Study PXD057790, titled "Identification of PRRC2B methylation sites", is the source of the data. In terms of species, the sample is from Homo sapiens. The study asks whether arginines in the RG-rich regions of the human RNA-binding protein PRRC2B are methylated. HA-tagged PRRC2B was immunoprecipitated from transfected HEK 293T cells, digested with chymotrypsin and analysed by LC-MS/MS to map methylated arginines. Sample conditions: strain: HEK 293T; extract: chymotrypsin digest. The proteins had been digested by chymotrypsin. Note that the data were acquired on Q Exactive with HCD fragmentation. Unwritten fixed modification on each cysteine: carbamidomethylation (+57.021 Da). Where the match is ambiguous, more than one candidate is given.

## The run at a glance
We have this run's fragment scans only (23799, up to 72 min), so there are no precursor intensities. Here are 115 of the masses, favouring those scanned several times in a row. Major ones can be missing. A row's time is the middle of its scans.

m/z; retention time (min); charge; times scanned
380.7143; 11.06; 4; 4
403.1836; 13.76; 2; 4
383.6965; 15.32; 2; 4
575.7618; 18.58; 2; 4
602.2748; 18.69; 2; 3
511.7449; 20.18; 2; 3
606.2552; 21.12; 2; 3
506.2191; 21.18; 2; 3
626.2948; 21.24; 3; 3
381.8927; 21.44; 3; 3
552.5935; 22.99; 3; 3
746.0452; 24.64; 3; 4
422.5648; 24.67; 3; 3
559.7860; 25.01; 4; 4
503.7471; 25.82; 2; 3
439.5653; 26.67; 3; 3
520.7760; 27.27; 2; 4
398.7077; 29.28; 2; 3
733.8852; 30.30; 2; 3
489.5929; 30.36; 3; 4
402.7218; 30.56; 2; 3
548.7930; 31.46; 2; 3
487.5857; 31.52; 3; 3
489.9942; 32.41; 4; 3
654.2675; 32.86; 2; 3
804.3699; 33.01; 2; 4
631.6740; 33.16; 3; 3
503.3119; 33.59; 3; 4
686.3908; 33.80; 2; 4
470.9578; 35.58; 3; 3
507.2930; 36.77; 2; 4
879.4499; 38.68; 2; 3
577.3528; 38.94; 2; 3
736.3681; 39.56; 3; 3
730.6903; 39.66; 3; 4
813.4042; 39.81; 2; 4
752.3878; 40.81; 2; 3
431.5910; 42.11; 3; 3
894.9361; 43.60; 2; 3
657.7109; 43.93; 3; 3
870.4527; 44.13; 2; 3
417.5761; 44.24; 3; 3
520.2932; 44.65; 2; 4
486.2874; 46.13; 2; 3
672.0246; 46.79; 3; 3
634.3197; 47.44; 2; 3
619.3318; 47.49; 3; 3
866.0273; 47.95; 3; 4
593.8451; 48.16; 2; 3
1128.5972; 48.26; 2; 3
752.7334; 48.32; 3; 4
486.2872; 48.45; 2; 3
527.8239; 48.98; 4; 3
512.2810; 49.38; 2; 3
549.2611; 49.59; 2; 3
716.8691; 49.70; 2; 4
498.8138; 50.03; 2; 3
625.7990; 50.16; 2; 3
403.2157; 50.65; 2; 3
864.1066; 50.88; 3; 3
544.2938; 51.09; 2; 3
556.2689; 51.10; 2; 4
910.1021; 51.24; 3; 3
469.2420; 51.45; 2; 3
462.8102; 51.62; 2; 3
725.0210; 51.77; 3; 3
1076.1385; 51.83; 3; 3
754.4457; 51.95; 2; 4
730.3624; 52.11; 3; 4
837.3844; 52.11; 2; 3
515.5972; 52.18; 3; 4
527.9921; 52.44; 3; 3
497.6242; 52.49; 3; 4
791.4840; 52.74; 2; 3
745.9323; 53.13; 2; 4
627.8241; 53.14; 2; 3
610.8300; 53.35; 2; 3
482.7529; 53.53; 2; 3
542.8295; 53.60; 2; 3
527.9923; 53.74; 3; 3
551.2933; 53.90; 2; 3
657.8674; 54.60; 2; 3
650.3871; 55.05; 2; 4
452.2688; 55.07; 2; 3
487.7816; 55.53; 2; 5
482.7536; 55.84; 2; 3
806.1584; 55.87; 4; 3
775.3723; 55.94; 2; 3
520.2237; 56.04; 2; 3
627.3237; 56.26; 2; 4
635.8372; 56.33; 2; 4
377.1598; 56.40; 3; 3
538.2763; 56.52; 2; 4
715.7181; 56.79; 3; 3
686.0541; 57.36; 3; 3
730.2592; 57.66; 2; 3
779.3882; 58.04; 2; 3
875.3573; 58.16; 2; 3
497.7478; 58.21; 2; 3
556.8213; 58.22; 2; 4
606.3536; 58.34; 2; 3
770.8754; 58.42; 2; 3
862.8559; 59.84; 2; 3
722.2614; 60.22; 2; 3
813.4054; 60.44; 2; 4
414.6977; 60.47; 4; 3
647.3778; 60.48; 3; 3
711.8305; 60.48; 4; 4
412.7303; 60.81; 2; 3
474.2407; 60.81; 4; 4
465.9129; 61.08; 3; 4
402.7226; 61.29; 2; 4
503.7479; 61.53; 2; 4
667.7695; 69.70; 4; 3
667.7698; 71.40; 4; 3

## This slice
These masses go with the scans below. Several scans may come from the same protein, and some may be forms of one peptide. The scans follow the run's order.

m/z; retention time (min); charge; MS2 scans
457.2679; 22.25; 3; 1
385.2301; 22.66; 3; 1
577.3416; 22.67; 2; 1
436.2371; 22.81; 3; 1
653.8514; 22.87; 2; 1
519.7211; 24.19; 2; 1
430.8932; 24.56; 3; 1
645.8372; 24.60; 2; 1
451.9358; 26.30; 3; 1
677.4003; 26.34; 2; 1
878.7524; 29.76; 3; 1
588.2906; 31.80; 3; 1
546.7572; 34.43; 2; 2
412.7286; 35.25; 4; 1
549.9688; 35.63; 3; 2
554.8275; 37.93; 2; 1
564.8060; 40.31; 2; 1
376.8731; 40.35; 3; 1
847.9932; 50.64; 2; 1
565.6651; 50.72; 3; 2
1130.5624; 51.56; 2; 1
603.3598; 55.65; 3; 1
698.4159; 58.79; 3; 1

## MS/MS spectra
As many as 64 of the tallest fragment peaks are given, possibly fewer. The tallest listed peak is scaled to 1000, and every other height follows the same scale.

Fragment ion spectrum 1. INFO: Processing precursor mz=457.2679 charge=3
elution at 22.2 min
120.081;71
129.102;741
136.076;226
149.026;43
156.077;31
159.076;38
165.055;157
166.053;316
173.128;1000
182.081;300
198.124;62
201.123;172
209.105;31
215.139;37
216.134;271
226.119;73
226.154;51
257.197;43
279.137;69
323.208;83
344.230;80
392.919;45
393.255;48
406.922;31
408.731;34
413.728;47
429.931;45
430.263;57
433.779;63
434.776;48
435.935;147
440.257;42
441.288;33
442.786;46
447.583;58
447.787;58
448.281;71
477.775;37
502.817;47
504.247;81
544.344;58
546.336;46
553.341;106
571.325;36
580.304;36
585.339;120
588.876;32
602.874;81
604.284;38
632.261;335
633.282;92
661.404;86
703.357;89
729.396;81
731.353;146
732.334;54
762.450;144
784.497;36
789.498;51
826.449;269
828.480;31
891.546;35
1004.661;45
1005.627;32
Fragment annotation:
* 166.053 = y1
* 279.137 = y2
* 504.247 = y4
* 729.396 = y6
* 826.449 = y7
* 413.728 = y7^2+
* 477.775 = y8^2+
* 585.339 = y10^2+
* 201.123 = b2
* 544.344 = b5
* 433.779 = b8^2+
* 546.336 = b10^2+
* 602.874 = b11^2+
* 215.139 = y2-CH4SO
* 762.450 = y7-CH4SO
* 553.341 = y10-CH4SO^2+
* 173.128 = a2
* 435.935 = p-CH4SO^3+
* 323.208 = internal-KPP
* 344.230 = internal-SKK
* 661.404 = internal-PPKPQL
Match: SLSKKPPKPQLM(+15.99) (0.99)

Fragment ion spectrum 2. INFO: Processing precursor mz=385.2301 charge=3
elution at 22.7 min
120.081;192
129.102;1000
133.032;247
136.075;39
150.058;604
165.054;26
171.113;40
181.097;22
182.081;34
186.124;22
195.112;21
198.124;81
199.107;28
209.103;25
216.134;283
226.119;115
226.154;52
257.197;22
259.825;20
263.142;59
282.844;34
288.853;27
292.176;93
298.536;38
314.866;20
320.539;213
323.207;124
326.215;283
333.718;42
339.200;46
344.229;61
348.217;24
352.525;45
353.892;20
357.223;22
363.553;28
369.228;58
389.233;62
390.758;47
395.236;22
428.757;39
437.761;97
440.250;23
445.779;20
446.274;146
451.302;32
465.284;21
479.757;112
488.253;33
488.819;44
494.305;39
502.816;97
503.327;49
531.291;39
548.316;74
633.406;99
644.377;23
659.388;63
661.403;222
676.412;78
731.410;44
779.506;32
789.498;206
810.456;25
Fragment annotation:
* 150.058 = y1
* 263.142 = y2
* 488.253 = y4
* 810.456 = y7
* 216.134 = b2
* 344.229 = b3
* 333.718 = b6^2+
* 446.274 = b8^2+
* 502.816 = b9^2+
* 198.124 = b2-H2O
* 199.107 = b2-NH3
* 326.215 = b3-H2O
* 437.761 = b8-NH3^2+
* 494.305 = b9-NH3^2+
* 323.207 = internal-KPP
* 451.302 = internal-KKPP
* 548.316 = internal-PPKPQ
* 661.403 = internal-PPKPQL
Match: SKKPPKPQLM (0.99)

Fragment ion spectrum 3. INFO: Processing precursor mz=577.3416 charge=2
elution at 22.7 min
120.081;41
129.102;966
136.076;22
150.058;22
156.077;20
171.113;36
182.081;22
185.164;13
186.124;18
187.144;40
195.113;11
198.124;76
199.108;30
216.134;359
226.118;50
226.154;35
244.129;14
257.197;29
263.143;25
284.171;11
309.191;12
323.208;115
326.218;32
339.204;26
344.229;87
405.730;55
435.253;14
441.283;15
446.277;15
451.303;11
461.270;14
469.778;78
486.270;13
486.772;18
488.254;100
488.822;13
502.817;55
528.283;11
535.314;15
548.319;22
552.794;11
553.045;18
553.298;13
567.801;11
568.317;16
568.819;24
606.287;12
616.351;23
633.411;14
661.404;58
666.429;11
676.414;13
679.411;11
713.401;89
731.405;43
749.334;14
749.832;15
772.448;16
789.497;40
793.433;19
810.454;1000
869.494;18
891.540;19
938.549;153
The same neutral mass as scan 2, at another charge and at about the same time. Shared peaks include that scan's b2, b3, b8^2+, b9^2+, y1, y2, y4 and y7.
Fragment annotation:
* 150.058 = y1
* 263.143 = y2
* 488.254 = y4
* 616.351 = y5
* 713.401 = y6
* 810.454 = y7
* 405.730 = y7^2+
* 938.549 = y8
* 469.778 = y8^2+
* 216.134 = b2
* 344.229 = b3
* 441.283 = b4
* 666.429 = b6
* 891.540 = b8
* 446.277 = b8^2+
* 502.817 = b9^2+
* 793.433 = y7-NH3
* 461.270 = y8-NH3^2+
* 198.124 = b2-H2O
* 199.108 = b2-NH3
* 326.218 = b3-H2O
* 195.113 = internal-PP
* 226.118 = internal-PQ
* 226.154 = internal-KP
* 257.197 = internal-KK
* 323.208 = internal-KPP
* 339.204 = internal-PQL
* 451.303 = internal-KKPP
* 548.319 = internal-PPKPQ
* 661.404 = internal-PPKPQL
Match: SKKPPKPQLM (0.99)

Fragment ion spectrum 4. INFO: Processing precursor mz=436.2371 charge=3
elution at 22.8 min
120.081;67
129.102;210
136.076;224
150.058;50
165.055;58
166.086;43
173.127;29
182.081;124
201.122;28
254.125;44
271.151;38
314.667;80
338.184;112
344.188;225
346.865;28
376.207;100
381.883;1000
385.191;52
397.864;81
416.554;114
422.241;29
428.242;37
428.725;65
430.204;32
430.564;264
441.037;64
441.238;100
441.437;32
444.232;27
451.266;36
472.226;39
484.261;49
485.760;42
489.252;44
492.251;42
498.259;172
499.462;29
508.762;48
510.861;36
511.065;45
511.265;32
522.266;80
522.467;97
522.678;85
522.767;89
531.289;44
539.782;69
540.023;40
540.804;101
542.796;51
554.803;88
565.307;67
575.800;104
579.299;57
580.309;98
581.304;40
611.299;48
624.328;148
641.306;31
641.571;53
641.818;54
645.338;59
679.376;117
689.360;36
Fragment annotation:
* 182.081 = y1
* 451.266 = y3
* 580.309 = y4
* 679.376 = y5
* 575.800 = y9^2+
* 271.151 = b2
* 385.191 = b3
* 472.226 = b4
* 314.667 = b5^2+
* 428.725 = b7^2+
* 254.125 = b2-NH3
* 611.299 = b5-NH3
* 498.259 = b8-NH3^2+
* 554.803 = b9-NH3^2+
* 444.232 = a4
* 430.564 = p-NH3^3+
* 136.076 = immonium Y
Match: RNNSRVERLY (0.99)

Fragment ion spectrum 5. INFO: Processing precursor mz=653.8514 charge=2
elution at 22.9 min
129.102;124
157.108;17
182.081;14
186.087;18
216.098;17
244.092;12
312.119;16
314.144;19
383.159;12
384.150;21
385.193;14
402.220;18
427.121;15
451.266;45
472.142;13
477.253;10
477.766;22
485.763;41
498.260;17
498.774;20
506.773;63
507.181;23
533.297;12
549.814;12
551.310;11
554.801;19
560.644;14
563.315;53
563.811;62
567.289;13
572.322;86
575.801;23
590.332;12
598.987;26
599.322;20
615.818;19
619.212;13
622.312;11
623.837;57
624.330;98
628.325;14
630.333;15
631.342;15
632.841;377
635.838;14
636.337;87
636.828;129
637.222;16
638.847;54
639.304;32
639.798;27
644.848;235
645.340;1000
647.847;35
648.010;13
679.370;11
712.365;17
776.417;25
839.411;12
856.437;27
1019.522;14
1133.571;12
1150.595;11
Same neutral mass as scan 4, at another charge and at about the same time. Recurring here: that scan's b3, y1, y3, y5 and y9^2+.
Fragment annotation:
* 182.081 = y1
* 451.266 = y3
* 679.370 = y5
* 1150.595 = y9
* 575.801 = y9^2+
* 385.193 = b3
* 628.325 = b5
* 856.437 = b7
* 506.773 = b8^2+
* 563.315 = b9^2+
* 1019.522 = y8-NH3
* 1133.571 = y9-NH3
* 567.289 = y9-NH3^2+
* 839.411 = b7-NH3
* 498.260 = b8-NH3^2+
* 554.801 = b9-NH3^2+
* 644.848 = p-H2O^2+
* 645.340 = p-NH3^2+
Match: RNNSRVERLY (0.99)

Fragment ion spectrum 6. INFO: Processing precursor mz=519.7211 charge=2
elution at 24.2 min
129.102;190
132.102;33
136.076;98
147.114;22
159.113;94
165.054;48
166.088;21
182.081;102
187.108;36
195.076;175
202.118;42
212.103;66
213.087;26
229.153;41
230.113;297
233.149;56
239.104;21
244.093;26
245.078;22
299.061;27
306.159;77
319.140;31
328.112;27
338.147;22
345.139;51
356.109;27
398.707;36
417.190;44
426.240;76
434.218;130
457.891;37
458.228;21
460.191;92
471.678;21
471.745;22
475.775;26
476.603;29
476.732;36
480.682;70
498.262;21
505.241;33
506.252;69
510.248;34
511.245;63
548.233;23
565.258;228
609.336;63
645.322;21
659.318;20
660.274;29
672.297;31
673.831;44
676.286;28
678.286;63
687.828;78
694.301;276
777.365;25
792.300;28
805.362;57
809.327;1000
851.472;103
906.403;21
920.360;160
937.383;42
Fragment annotation:
* 306.159 = y2
* 434.218 = y3
* 565.258 = y4
* 694.301 = y5
* 809.327 = y6
* 937.383 = y7
* 230.113 = b2
* 345.139 = b3
* 417.190 = y3-NH3
* 548.233 = y4-NH3
* 676.286 = y5-H2O
* 792.300 = y6-NH3
* 920.360 = y7-NH3
* 460.191 = y7-H2O^2+
* 212.103 = b2-H2O
* 213.087 = b2-NH3
* 328.112 = b3-NH3
* 202.118 = a2
* 244.093 = internal-QD
* 245.078 = internal-DE
Match: TQDEMQRM (0.99)

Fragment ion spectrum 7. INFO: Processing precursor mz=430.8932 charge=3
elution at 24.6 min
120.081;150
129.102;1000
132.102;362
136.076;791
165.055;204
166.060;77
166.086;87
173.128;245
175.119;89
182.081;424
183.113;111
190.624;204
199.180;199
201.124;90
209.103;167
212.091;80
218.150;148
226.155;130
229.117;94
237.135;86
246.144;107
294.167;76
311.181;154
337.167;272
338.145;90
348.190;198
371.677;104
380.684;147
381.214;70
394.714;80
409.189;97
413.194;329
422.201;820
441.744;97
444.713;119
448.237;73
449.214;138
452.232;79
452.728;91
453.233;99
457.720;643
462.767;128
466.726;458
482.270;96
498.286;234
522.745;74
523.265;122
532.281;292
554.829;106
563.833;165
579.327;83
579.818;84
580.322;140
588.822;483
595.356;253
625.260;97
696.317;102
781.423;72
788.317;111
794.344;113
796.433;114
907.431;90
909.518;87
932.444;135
Fragment annotation:
* 132.102 = y1
* 246.144 = y2
* 294.167 = b2
* 337.167 = b5^2+
* 380.684 = b6^2+
* 932.444 = b8
* 466.726 = b8^2+
* 523.265 = b9^2+
* 229.117 = y2-NH3
* 371.677 = b6-H2O^2+
* 422.201 = b7-H2O^2+
* 457.720 = b8-H2O^2+
Match: RHHNQSTAINL (0.99)

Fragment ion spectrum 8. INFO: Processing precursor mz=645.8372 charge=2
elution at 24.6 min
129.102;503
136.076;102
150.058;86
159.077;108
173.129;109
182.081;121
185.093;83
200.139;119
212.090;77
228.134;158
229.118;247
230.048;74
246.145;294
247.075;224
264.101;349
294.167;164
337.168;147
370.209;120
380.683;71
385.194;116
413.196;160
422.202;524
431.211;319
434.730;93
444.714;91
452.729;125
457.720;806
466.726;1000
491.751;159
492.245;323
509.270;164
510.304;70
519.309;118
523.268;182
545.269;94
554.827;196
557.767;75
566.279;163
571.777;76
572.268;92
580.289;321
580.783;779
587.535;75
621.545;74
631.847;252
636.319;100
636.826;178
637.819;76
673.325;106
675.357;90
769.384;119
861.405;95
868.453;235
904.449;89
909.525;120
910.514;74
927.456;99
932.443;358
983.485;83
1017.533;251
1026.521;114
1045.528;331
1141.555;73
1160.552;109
Same neutral mass as scan 7, in a different charge state and at about the same time. The peaks in common include scan 7's b2, b5^2+, b6^2+, b8, b8^2+, b9^2+ and y2.
Fragment annotation:
* 246.145 = y2
* 294.167 = b2
* 545.269 = b4
* 673.325 = b5
* 337.168 = b5^2+
* 380.683 = b6^2+
* 861.405 = b7
* 431.211 = b7^2+
* 932.443 = b8
* 466.726 = b8^2+
* 1045.528 = b9
* 523.268 = b9^2+
* 580.289 = b10^2+
* 228.134 = y2-H2O
* 229.118 = y2-NH3
* 422.202 = b7-H2O^2+
* 457.720 = b8-H2O^2+
* 1141.555 = b10-H2O
* 571.777 = b10-NH3^2+
* 904.449 = a8
* 1017.533 = a9
* 636.826 = p-H2O^2+
Match: RHHNQSTAINL (0.99)

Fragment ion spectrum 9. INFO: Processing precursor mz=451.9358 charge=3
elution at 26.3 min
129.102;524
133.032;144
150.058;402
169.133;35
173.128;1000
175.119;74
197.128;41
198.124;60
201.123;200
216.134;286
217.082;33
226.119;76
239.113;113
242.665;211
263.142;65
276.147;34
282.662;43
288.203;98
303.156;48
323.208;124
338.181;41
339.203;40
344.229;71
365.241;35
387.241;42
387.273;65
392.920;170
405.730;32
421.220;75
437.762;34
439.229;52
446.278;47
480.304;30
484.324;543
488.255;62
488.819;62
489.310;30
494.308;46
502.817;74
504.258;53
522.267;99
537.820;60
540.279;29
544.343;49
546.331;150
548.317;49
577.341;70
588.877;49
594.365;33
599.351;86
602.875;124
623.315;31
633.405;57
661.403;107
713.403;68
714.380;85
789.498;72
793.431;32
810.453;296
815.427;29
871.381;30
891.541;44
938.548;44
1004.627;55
Against scan 1, this peptide measures about 16.00 Da lighter. Recurring here: that scan's b2, b5, b10^2+ and b11^2+. Moved by the same mass: scan 1's y1 to 150.058, y2 to 263.142, y4 to 488.255, y6 to 713.403, y7 to 810.453.
Fragment annotation:
* 150.058 = y1
* 263.142 = y2
* 488.255 = y4
* 713.403 = y6
* 810.453 = y7
* 405.730 = y7^2+
* 938.548 = y8
* 577.341 = y10^2+
* 201.123 = b2
* 544.343 = b5
* 546.331 = b10^2+
* 602.875 = b11^2+
* 793.431 = y7-NH3
* 537.820 = b10-NH3^2+
* 594.365 = b11-NH3^2+
* 173.128 = a2
* 323.208 = internal-KPP
* 339.203 = internal-PQL
* 344.229 = internal-SKK
* 548.317 = internal-PPKPQ
* 661.403 = internal-PPKPQL
Match: SLSKKPPKPQLM (0.99)

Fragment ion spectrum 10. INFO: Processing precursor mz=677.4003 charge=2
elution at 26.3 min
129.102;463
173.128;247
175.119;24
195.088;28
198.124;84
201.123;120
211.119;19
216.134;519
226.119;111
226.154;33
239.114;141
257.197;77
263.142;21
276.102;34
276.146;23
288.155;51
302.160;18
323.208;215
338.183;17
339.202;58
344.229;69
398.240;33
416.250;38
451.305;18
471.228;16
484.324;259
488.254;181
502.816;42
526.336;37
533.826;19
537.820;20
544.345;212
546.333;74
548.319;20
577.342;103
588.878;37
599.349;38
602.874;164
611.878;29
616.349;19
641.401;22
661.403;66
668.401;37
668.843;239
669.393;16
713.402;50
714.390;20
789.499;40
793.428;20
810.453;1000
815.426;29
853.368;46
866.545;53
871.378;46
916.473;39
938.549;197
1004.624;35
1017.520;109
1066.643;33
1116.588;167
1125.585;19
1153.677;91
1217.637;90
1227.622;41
The same neutral mass as scan 9, at another charge and at about the same time. Shared peaks include scan 9's b10^2+, b11^2+, y2, y4, y6, y7, y8 and y10^2+.
Fragment annotation:
* 263.142 = y2
* 488.254 = y4
* 616.349 = y5
* 713.402 = y6
* 810.453 = y7
* 938.549 = y8
* 1066.643 = y9
* 533.826 = y9^2+
* 1153.677 = y10
* 577.342 = y10^2+
* 201.123 = b2
* 288.155 = b3
* 416.250 = b4
* 544.345 = b5
* 641.401 = b6
* 866.545 = b8
* 546.333 = b10^2+
* 602.874 = b11^2+
* 471.228 = y4-NH3
* 793.428 = y7-NH3
* 398.240 = b4-H2O
* 526.336 = b5-H2O
* 537.820 = b10-NH3^2+
* 173.128 = a2
* 668.401 = p-H2O^2+
* 198.124 = internal-PQ-CO
* 216.134 = internal-SK
* 226.119 = internal-PQ
* 226.154 = internal-KP
* 257.197 = internal-KK
* 323.208 = internal-KPP
* 339.202 = internal-PQL
* 344.229 = internal-SKK
* 451.305 = internal-KKPP
* 548.319 = internal-PPKPQ
* 661.403 = internal-PPKPQL
Match: SLSKKPPKPQLM (0.99)

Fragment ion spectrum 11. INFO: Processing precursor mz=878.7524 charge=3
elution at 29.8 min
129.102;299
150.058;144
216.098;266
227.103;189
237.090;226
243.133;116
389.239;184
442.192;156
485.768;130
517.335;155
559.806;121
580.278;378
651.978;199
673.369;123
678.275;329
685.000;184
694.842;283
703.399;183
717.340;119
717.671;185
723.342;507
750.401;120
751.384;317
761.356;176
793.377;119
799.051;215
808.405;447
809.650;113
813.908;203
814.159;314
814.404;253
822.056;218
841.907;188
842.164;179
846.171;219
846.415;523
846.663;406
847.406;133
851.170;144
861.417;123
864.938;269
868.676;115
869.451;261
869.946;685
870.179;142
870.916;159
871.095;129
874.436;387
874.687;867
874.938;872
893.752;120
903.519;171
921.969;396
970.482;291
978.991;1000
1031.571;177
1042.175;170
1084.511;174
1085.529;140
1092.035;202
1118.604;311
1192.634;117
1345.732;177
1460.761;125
Fragment annotation:
* 150.058 = y1
* 237.090 = y2
* 678.275 = y6
* 216.098 = b2
* 750.401 = b6
* 694.842 = b12^2+
* 751.384 = b13^2+
* 808.405 = b14^2+
* 921.969 = b16^2+
* 978.991 = b17^2+
* 1092.035 = b19^2+
* 869.451 = b7-H2O
* 970.482 = b17-NH3^2+
* 442.192 = internal-PESQ
Match: SQIQRHHNQSTAINLNNPESQSM (0.99)

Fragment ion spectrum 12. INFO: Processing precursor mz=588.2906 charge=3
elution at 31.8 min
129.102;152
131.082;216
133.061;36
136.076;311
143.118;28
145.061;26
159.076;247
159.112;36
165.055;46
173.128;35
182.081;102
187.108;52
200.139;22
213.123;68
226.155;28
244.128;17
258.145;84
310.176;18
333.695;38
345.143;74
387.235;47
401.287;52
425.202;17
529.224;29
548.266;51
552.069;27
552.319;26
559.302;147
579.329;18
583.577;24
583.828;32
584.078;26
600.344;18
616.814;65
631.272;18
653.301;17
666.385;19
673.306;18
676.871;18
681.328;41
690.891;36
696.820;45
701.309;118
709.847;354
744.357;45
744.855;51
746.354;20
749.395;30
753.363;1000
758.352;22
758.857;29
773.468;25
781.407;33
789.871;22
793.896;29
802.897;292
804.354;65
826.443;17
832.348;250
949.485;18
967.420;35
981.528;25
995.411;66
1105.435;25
Fragment annotation:
* 401.287 = y3
* 773.468 = y6
* 387.235 = y6^2+
* 559.302 = y9^2+
* 616.814 = y10^2+
* 709.847 = y12^2+
* 753.363 = y13^2+
* 802.897 = y14^2+
* 159.076 = b2
* 258.145 = b3
* 744.357 = y13-H2O^2+
* 744.855 = y13-NH3^2+
* 793.896 = y14-H2O^2+
* 131.082 = a2
* 159.112 = internal-VS-CO
* 187.108 = internal-VS
* 244.128 = internal-VSG
* 345.143 = internal-DTQ
Match: SAVSGEDTQDRTDRLL (0.99)
Further peaks fit a co-eluting peptide: GSPKVTKDGVTVAKSIDLKDKY (4+, m/z 588.08): b2 145.061, y1 182.081, y2 310.176, y3 425.202, y5 666.385, y6 781.407, y8 981.528

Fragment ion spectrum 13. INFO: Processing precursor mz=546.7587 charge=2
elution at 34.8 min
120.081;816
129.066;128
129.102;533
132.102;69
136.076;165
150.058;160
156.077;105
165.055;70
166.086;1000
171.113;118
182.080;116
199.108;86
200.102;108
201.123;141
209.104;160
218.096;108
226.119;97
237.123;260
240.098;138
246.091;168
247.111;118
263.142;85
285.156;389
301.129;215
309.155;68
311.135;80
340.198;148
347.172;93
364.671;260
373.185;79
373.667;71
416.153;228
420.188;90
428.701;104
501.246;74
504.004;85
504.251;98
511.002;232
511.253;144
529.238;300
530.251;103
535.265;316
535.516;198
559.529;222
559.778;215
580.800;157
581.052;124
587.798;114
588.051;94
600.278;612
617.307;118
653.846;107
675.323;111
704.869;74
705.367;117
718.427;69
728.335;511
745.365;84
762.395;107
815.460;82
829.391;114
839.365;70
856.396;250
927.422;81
Fragment annotation:
* 166.086 = y1
* 237.123 = y2
* 301.129 = b2
* 416.153 = b3
* 529.238 = b4
* 600.278 = b5
* 728.335 = b6
* 364.671 = b6^2+
* 856.396 = b7
* 428.701 = b7^2+
* 927.422 = b8
* 347.172 = y3-H2O
* 839.365 = b7-NH3
* 420.188 = b7-NH3^2+
* 501.246 = a4
* 200.102 = internal-AQ
* 120.081 = immonium F
* 136.076 = immonium Y
Match: YHDIAQQAF (0.98)

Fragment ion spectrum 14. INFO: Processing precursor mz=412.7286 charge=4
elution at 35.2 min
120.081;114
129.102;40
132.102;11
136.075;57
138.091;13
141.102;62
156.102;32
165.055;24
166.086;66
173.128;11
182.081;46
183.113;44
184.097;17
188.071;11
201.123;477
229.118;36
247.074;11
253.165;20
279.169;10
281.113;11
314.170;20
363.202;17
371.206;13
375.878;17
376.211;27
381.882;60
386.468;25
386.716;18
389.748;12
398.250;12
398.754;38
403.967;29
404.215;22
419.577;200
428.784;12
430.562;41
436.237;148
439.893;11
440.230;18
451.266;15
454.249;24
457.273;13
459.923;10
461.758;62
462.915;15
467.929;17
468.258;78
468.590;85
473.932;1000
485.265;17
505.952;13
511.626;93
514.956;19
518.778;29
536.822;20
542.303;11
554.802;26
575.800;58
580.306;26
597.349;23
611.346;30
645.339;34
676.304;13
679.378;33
Relative to scan 4, this peptide measures about 341.20 Da heavier. Shared peaks include that scan's y1, y3, y4, y5 and y9^2+. Moved by the same mass, divided by the ion's charge: that scan's b5^2+ to 485.265 (b8^2+ here).
Fragment annotation:
* 182.081 = y1
* 451.266 = y3
* 580.306 = y4
* 679.378 = y5
* 461.758 = y7^2+
* 518.778 = y8^2+
* 575.800 = y9^2+
* 436.237 = y10^3+
* 473.932 = y11^3+
* 511.626 = y12^3+
* 229.118 = b2
* 485.265 = b8^2+
* 645.339 = y10-NH3^2+
* 201.123 = a2
* 136.075 = immonium Y
Match: DLLRNNSRVERLY (0.99)

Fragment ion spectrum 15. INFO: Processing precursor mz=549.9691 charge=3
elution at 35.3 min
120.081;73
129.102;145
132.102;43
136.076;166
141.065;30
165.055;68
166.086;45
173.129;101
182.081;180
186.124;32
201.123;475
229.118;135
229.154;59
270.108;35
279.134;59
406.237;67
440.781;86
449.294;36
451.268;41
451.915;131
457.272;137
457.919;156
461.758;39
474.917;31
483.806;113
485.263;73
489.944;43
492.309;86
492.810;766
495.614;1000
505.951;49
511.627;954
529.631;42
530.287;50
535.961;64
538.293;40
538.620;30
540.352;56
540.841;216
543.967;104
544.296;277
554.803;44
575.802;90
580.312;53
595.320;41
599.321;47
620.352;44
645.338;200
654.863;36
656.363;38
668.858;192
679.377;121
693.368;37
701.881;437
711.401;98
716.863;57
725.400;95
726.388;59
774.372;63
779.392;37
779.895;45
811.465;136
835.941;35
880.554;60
Same neutral mass as scan 14, in a different charge state and at about the same time. Recurring here: scan 14's b8^2+, y1, y3, y4, y5, y7^2+, y9^2+ and y12^3+.
Fragment annotation:
* 182.081 = y1
* 451.268 = y3
* 580.312 = y4
* 679.377 = y5
* 461.758 = y7^2+
* 575.802 = y9^2+
* 511.627 = y12^3+
* 229.118 = b2
* 726.388 = b6
* 485.263 = b8^2+
* 599.321 = b10^2+
* 645.338 = y10-NH3^2+
* 701.881 = y11-NH3^2+
* 595.320 = b5-NH3
* 668.858 = b11-NH3^2+
* 725.400 = b12-NH3^2+
* 201.123 = a2
* 543.967 = p-H2O^3+
* 544.296 = p-NH3^3+
* 136.076 = immonium Y
Match: DLLRNNSRVERLY (0.99)

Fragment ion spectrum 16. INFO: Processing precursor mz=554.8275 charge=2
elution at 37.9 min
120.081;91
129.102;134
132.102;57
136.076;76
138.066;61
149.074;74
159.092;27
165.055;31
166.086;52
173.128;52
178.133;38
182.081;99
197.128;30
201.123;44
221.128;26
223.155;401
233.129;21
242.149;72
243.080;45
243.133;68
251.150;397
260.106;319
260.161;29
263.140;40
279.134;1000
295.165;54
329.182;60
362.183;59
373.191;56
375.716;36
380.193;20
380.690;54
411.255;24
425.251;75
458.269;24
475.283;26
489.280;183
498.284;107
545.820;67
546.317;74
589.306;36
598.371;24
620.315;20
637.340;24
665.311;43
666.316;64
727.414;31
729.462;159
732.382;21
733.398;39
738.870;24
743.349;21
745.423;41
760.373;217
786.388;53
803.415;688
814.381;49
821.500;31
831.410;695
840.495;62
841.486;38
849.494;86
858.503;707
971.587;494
Fragment annotation:
* 132.102 = y1
* 260.161 = y2
* 729.462 = y6
* 858.503 = y7
* 971.587 = y8
* 251.150 = b2
* 380.193 = b3
* 637.340 = b5
* 375.716 = b6^2+
* 849.494 = b7
* 425.251 = b7^2+
* 489.280 = b8^2+
* 242.149 = y2-H2O
* 243.133 = y2-NH3
* 840.495 = y7-H2O
* 362.183 = b3-H2O
* 620.315 = b5-NH3
* 733.398 = b6-NH3
* 223.155 = a2
* 821.500 = a7
* 545.820 = p-H2O^2+
* 546.317 = p-NH3^2+
Match: HLETRLVQL (0.99)

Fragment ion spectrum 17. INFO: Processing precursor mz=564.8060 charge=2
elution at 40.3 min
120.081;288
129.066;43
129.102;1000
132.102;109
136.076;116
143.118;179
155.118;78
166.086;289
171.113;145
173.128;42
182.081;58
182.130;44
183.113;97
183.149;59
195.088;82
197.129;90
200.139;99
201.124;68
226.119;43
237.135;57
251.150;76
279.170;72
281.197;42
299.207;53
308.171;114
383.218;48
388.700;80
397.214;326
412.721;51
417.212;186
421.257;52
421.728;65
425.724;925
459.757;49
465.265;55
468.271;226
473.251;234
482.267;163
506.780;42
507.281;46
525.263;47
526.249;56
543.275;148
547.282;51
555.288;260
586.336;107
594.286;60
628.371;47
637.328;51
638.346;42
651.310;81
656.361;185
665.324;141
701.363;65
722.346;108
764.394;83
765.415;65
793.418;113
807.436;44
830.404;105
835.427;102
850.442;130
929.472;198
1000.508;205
Fragment annotation:
* 166.086 = y1
* 279.170 = y2
* 473.251 = y4
* 586.336 = y5
* 701.363 = y6
* 830.404 = y7
* 929.472 = y8
* 1000.508 = y9
* 200.139 = b2
* 299.207 = b3
* 543.275 = b5
* 656.361 = b6
* 793.418 = b7
* 397.214 = b7^2+
* 850.442 = b8
* 425.724 = b8^2+
* 482.267 = b9^2+
* 182.130 = b2-H2O
* 183.113 = b2-NH3
* 281.197 = b3-H2O
* 525.263 = b5-H2O
* 526.249 = b5-NH3
* 638.346 = b6-H2O
* 388.700 = b7-NH3^2+
* 417.212 = b8-NH3^2+
* 628.371 = a6
* 143.118 = internal-AV-CO
* 171.113 = internal-AV
* 195.088 = internal-HG
* 251.150 = internal-IH
* 308.171 = internal-IHG
* 421.257 = internal-IHGL
* 120.081 = immonium F
Match: KAVEDIHGLF (0.99)

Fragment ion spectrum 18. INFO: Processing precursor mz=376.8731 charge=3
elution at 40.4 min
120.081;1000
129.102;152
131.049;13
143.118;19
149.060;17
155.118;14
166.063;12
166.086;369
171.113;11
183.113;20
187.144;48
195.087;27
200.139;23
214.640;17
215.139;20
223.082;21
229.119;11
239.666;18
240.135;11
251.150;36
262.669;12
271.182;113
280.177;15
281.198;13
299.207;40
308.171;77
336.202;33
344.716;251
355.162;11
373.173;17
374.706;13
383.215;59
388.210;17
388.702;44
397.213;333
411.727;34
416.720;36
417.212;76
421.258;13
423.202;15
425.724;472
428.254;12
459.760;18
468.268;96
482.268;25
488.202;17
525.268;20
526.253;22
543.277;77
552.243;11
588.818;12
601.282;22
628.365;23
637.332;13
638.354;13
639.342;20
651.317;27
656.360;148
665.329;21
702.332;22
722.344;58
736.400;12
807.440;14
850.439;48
The same neutral mass as scan 17, in a different charge state and at about the same time. Recurring here: that scan's b3, b5, b6, b7^2+, b8, b8^2+, b9^2+ and y1.
Fragment annotation:
* 166.086 = y1
* 200.139 = b2
* 299.207 = b3
* 428.254 = b4
* 543.277 = b5
* 656.360 = b6
* 397.213 = b7^2+
* 850.439 = b8
* 425.724 = b8^2+
* 482.268 = b9^2+
* 183.113 = b2-NH3
* 281.198 = b3-H2O
* 525.268 = b5-H2O
* 526.253 = b5-NH3
* 638.354 = b6-H2O
* 388.210 = b7-H2O^2+
* 388.702 = b7-NH3^2+
* 416.720 = b8-H2O^2+
* 417.212 = b8-NH3^2+
* 628.365 = a6
* 143.118 = internal-AV-CO
* 171.113 = internal-AV
* 195.087 = internal-HG
* 229.119 = internal-VE
* 251.150 = internal-IH
* 308.171 = internal-IHG
* 421.258 = internal-IHGL
* 120.081 = immonium F
Match: KAVEDIHGLF (0.99)

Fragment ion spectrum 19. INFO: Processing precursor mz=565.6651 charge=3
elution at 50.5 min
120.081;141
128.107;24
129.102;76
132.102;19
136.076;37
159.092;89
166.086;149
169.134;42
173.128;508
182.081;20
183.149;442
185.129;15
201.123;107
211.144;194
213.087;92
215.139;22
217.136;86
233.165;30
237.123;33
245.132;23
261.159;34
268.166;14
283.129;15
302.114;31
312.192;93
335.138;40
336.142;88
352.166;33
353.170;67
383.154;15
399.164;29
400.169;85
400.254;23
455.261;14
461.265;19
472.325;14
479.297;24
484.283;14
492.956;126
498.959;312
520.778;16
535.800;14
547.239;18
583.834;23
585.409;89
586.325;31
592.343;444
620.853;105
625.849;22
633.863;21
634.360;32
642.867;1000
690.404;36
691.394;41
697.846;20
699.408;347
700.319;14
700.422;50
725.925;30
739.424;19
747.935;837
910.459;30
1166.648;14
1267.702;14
Fragment annotation:
* 132.102 = y1
* 472.325 = y4
* 585.409 = y5
* 479.297 = y8^2+
* 592.343 = y10^2+
* 642.867 = y11^2+
* 699.408 = y12^2+
* 747.935 = y13^2+
* 498.959 = y13^3+
* 201.123 = b2
* 1166.648 = y10-NH3
* 583.834 = y10-NH3^2+
* 1267.702 = y11-NH3
* 633.863 = y11-H2O^2+
* 690.404 = y12-H2O^2+
* 739.424 = y13-NH3^2+
* 173.128 = a2
* 183.149 = internal-IP-CO
* 185.129 = internal-IA
* 211.144 = internal-IP
* 215.139 = internal-IT
* 312.192 = internal-PIT
Match: SIPITPERTDIARLL (0.99)

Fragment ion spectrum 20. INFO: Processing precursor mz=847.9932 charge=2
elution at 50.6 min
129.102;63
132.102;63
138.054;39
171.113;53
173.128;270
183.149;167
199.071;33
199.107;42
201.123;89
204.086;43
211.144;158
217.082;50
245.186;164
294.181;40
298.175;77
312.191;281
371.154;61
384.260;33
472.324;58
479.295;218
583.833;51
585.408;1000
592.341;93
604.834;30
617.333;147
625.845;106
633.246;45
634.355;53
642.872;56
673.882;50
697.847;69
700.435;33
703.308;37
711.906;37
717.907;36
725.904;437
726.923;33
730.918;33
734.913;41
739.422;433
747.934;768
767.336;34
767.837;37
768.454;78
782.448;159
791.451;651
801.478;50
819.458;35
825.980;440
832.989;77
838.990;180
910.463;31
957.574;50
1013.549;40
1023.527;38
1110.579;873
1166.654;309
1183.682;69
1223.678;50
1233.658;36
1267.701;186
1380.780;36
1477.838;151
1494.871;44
Same neutral mass as scan 19, at another charge and at about the same time. The peaks in common include scan 19's b2, y1, y4, y5, y8^2+, y10^2+, y11^2+ and y13^2+.
Fragment annotation:
* 132.102 = y1
* 245.186 = y2
* 472.324 = y4
* 585.408 = y5
* 700.435 = y6
* 801.478 = y7
* 957.574 = y8
* 479.295 = y8^2+
* 1183.682 = y10
* 592.341 = y10^2+
* 642.872 = y11^2+
* 1494.871 = y13
* 747.934 = y13^2+
* 201.123 = b2
* 298.175 = b3
* 1110.579 = b10
* 725.904 = b13^2+
* 782.448 = b14^2+
* 384.260 = y3-NH3
* 1166.654 = y10-NH3
* 583.833 = y10-NH3^2+
* 1267.701 = y11-NH3
* 634.355 = y11-NH3^2+
* 1380.780 = y12-NH3
* 1477.838 = y13-NH3
* 739.422 = y13-NH3^2+
* 173.128 = a2
* 838.990 = p-H2O^2+
* 171.113 = internal-TP-CO
* 183.149 = internal-IP-CO
* 199.071 = internal-TD-H2O
* 199.107 = internal-TP
* 211.144 = internal-IP
* 217.082 = internal-TD
* 294.181 = internal-PIT-H2O
* 312.191 = internal-PIT
Match: SIPITPERTDIARLL (0.99)

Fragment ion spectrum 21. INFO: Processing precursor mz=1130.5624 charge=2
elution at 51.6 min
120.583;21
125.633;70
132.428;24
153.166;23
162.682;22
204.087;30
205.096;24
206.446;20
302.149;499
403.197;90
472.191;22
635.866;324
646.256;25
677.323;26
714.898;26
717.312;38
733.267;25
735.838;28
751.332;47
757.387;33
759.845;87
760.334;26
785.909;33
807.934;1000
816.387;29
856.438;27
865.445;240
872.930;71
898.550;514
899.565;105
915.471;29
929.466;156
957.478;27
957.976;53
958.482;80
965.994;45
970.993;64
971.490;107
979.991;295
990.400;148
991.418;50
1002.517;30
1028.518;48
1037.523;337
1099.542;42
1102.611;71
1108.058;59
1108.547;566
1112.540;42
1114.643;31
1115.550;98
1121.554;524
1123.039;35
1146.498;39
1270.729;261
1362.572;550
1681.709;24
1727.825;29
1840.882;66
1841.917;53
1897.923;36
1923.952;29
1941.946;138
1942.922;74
Compared with scan 12, this peptide measures about 497.26 Da heavier. Moved by the same mass, divided by the ion's charge: that scan's y3 to 898.550 (y7 here), y6 to 1270.729 (y10 here), y6^2+ to 635.866 (y10^2+ here), y9^2+ to 807.934 (y13^2+ here), y10^2+ to 865.445 (y14^2+ here).
Fragment annotation:
* 205.096 = y1
* 302.149 = y2
* 403.197 = y3
* 898.550 = y7
* 1270.729 = y10
* 635.866 = y10^2+
* 807.934 = y13^2+
* 865.445 = y14^2+
* 958.482 = y16^2+
* 990.400 = b10
* 1146.498 = b11
* 1362.572 = b13
* 759.845 = b14^2+
* 816.387 = b15^2+
* 872.930 = b16^2+
* 929.466 = b17^2+
* 979.991 = b18^2+
* 1028.518 = b19^2+
* 856.438 = y14-H2O^2+
* 1841.917 = y15-NH3
* 1897.923 = y16-H2O
* 751.332 = b14-NH3^2+
* 1727.825 = b16-NH3
* 1840.882 = b17-NH3
* 1941.946 = b18-NH3
* 970.993 = b18-H2O^2+
* 1121.554 = p-H2O^2+
* 971.490 = b18-H2O^2+ isotope
Match: SAVSGEDTQDRTDRLLLTPW (0.99)

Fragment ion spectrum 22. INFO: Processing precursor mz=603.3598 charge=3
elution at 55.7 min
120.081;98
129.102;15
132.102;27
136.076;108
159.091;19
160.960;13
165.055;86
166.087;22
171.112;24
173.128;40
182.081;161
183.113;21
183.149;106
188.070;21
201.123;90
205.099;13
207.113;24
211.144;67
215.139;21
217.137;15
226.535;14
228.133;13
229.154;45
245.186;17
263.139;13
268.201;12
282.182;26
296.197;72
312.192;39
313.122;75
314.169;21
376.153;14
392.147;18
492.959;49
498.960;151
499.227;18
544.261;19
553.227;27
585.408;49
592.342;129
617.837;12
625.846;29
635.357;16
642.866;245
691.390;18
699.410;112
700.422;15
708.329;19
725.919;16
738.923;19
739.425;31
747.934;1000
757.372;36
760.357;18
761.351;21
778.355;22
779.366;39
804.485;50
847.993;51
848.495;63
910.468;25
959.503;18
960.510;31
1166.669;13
Relative to scan 19, the neutral mass is about 113.08 Da heavier. Shared peaks include that scan's y1, y5, y10^2+, y11^2+, y12^2+, y13^2+ and y13^3+.
Fragment annotation:
* 132.102 = y1
* 245.186 = y2
* 585.408 = y5
* 592.342 = y10^2+
* 642.866 = y11^2+
* 699.410 = y12^2+
* 747.934 = y13^2+
* 498.960 = y13^3+
* 847.993 = y15^2+
* 201.123 = b2
* 738.923 = y13-H2O^2+
* 739.425 = y13-NH3^2+
* 183.113 = b2-H2O
* 296.197 = b3-H2O
* 173.128 = a2
* 183.149 = internal-IP-CO
* 211.144 = internal-IP
* 215.139 = internal-IT
* 312.192 = internal-PIT
* 848.495 = y15^2+ isotope
Match: LSIPITPERTDIARLL (0.99)

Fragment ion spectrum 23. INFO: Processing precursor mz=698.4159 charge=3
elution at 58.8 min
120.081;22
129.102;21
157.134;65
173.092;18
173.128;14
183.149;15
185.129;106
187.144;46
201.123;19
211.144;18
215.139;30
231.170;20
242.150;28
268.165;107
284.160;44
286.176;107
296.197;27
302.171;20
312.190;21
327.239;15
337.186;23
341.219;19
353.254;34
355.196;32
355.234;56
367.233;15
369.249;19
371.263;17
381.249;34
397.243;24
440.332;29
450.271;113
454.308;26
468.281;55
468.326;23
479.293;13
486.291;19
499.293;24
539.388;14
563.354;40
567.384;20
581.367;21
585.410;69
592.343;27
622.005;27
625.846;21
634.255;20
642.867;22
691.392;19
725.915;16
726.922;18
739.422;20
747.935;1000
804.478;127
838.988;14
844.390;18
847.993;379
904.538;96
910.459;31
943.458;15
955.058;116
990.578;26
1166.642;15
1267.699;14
Compared with scan 22, this peptide measures about 285.17 Da heavier. The peaks in common include scan 22's y5, y10^2+, y11^2+, y13^2+ and y15^2+. Moved by the same mass: scan 22's b2 to 486.291 (b5 here).
Fragment annotation:
* 585.410 = y5
* 479.293 = y8^2+
* 592.343 = y10^2+
* 642.867 = y11^2+
* 747.935 = y13^2+
* 804.478 = y14^2+
* 847.993 = y15^2+
* 904.538 = y16^2+
* 955.058 = y17^2+
* 990.578 = y18^2+
* 185.129 = b2
* 286.176 = b3
* 486.291 = b5
* 1166.642 = y10-NH3
* 1267.699 = y11-NH3
* 739.422 = y13-NH3^2+
* 838.988 = y15-H2O^2+
* 268.165 = b3-H2O
* 381.249 = b4-H2O
* 468.281 = b5-H2O
* 581.367 = b6-H2O
* 157.134 = a2
* 173.092 = internal-AT
* 173.128 = internal-LS-CO
* 183.149 = internal-IP-CO
* 187.144 = internal-TL-CO
* 201.123 = internal-LS
* 211.144 = internal-IP
* 215.139 = internal-TL
* 284.160 = internal-TLS-H2O
* 302.171 = internal-TLS
* 312.190 = internal-PIT
Match: LATLSIPITPERTDIARLL (0.99)

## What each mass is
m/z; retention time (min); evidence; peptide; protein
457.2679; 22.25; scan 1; SLSKKPPKPQLM(+15.99); EIF3A
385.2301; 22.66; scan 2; SKKPPKPQLM; EIF3A
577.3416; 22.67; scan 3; SKKPPKPQLM; EIF3A
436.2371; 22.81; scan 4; RNNSRVERLY; EIF3A
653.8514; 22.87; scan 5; RNNSRVERLY; EIF3A
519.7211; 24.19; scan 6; TQDEMQRM; EIF3A
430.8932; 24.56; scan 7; RHHNQSTAINL; EIF3A
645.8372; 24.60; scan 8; RHHNQSTAINL; EIF3A
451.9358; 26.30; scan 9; SLSKKPPKPQLM; EIF3A
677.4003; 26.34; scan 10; SLSKKPPKPQLM; EIF3A
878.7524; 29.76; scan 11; SQIQRHHNQSTAINLNNPESQSM; EIF3A
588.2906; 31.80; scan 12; SAVSGEDTQDRTDRLL; EIF3A
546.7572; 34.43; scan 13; YHDIAQQAF; EIF3A
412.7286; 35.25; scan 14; DLLRNNSRVERLY; EIF3A
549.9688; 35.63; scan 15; DLLRNNSRVERLY; EIF3A
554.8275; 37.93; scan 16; HLETRLVQL; EIF3A
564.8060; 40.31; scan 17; KAVEDIHGLF; EIF3A
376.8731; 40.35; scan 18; KAVEDIHGLF; EIF3A
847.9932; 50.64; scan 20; SIPITPERTDIARLL; EIF3A
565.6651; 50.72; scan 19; SIPITPERTDIARLL; EIF3A
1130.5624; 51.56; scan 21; SAVSGEDTQDRTDRLLLTPW; EIF3A
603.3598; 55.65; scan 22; LSIPITPERTDIARLL; EIF3A
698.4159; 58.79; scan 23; LATLSIPITPERTDIARLL; EIF3A

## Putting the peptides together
- Scans 1, 2, 3, 4, 5, 6, 7, 8, 9, 10, 11, 12, 13, 14, 15, 16, 17, 18, 19, 20, 21, 22 and 23: 15 peptides of Eukaryotic translation initiation factor 3 subunit A (EIF3A, Q14152). These scans cover residues 130-149, 162-182, 206-237, 251-272, 311-318 and 324-342 of its 1382 residues.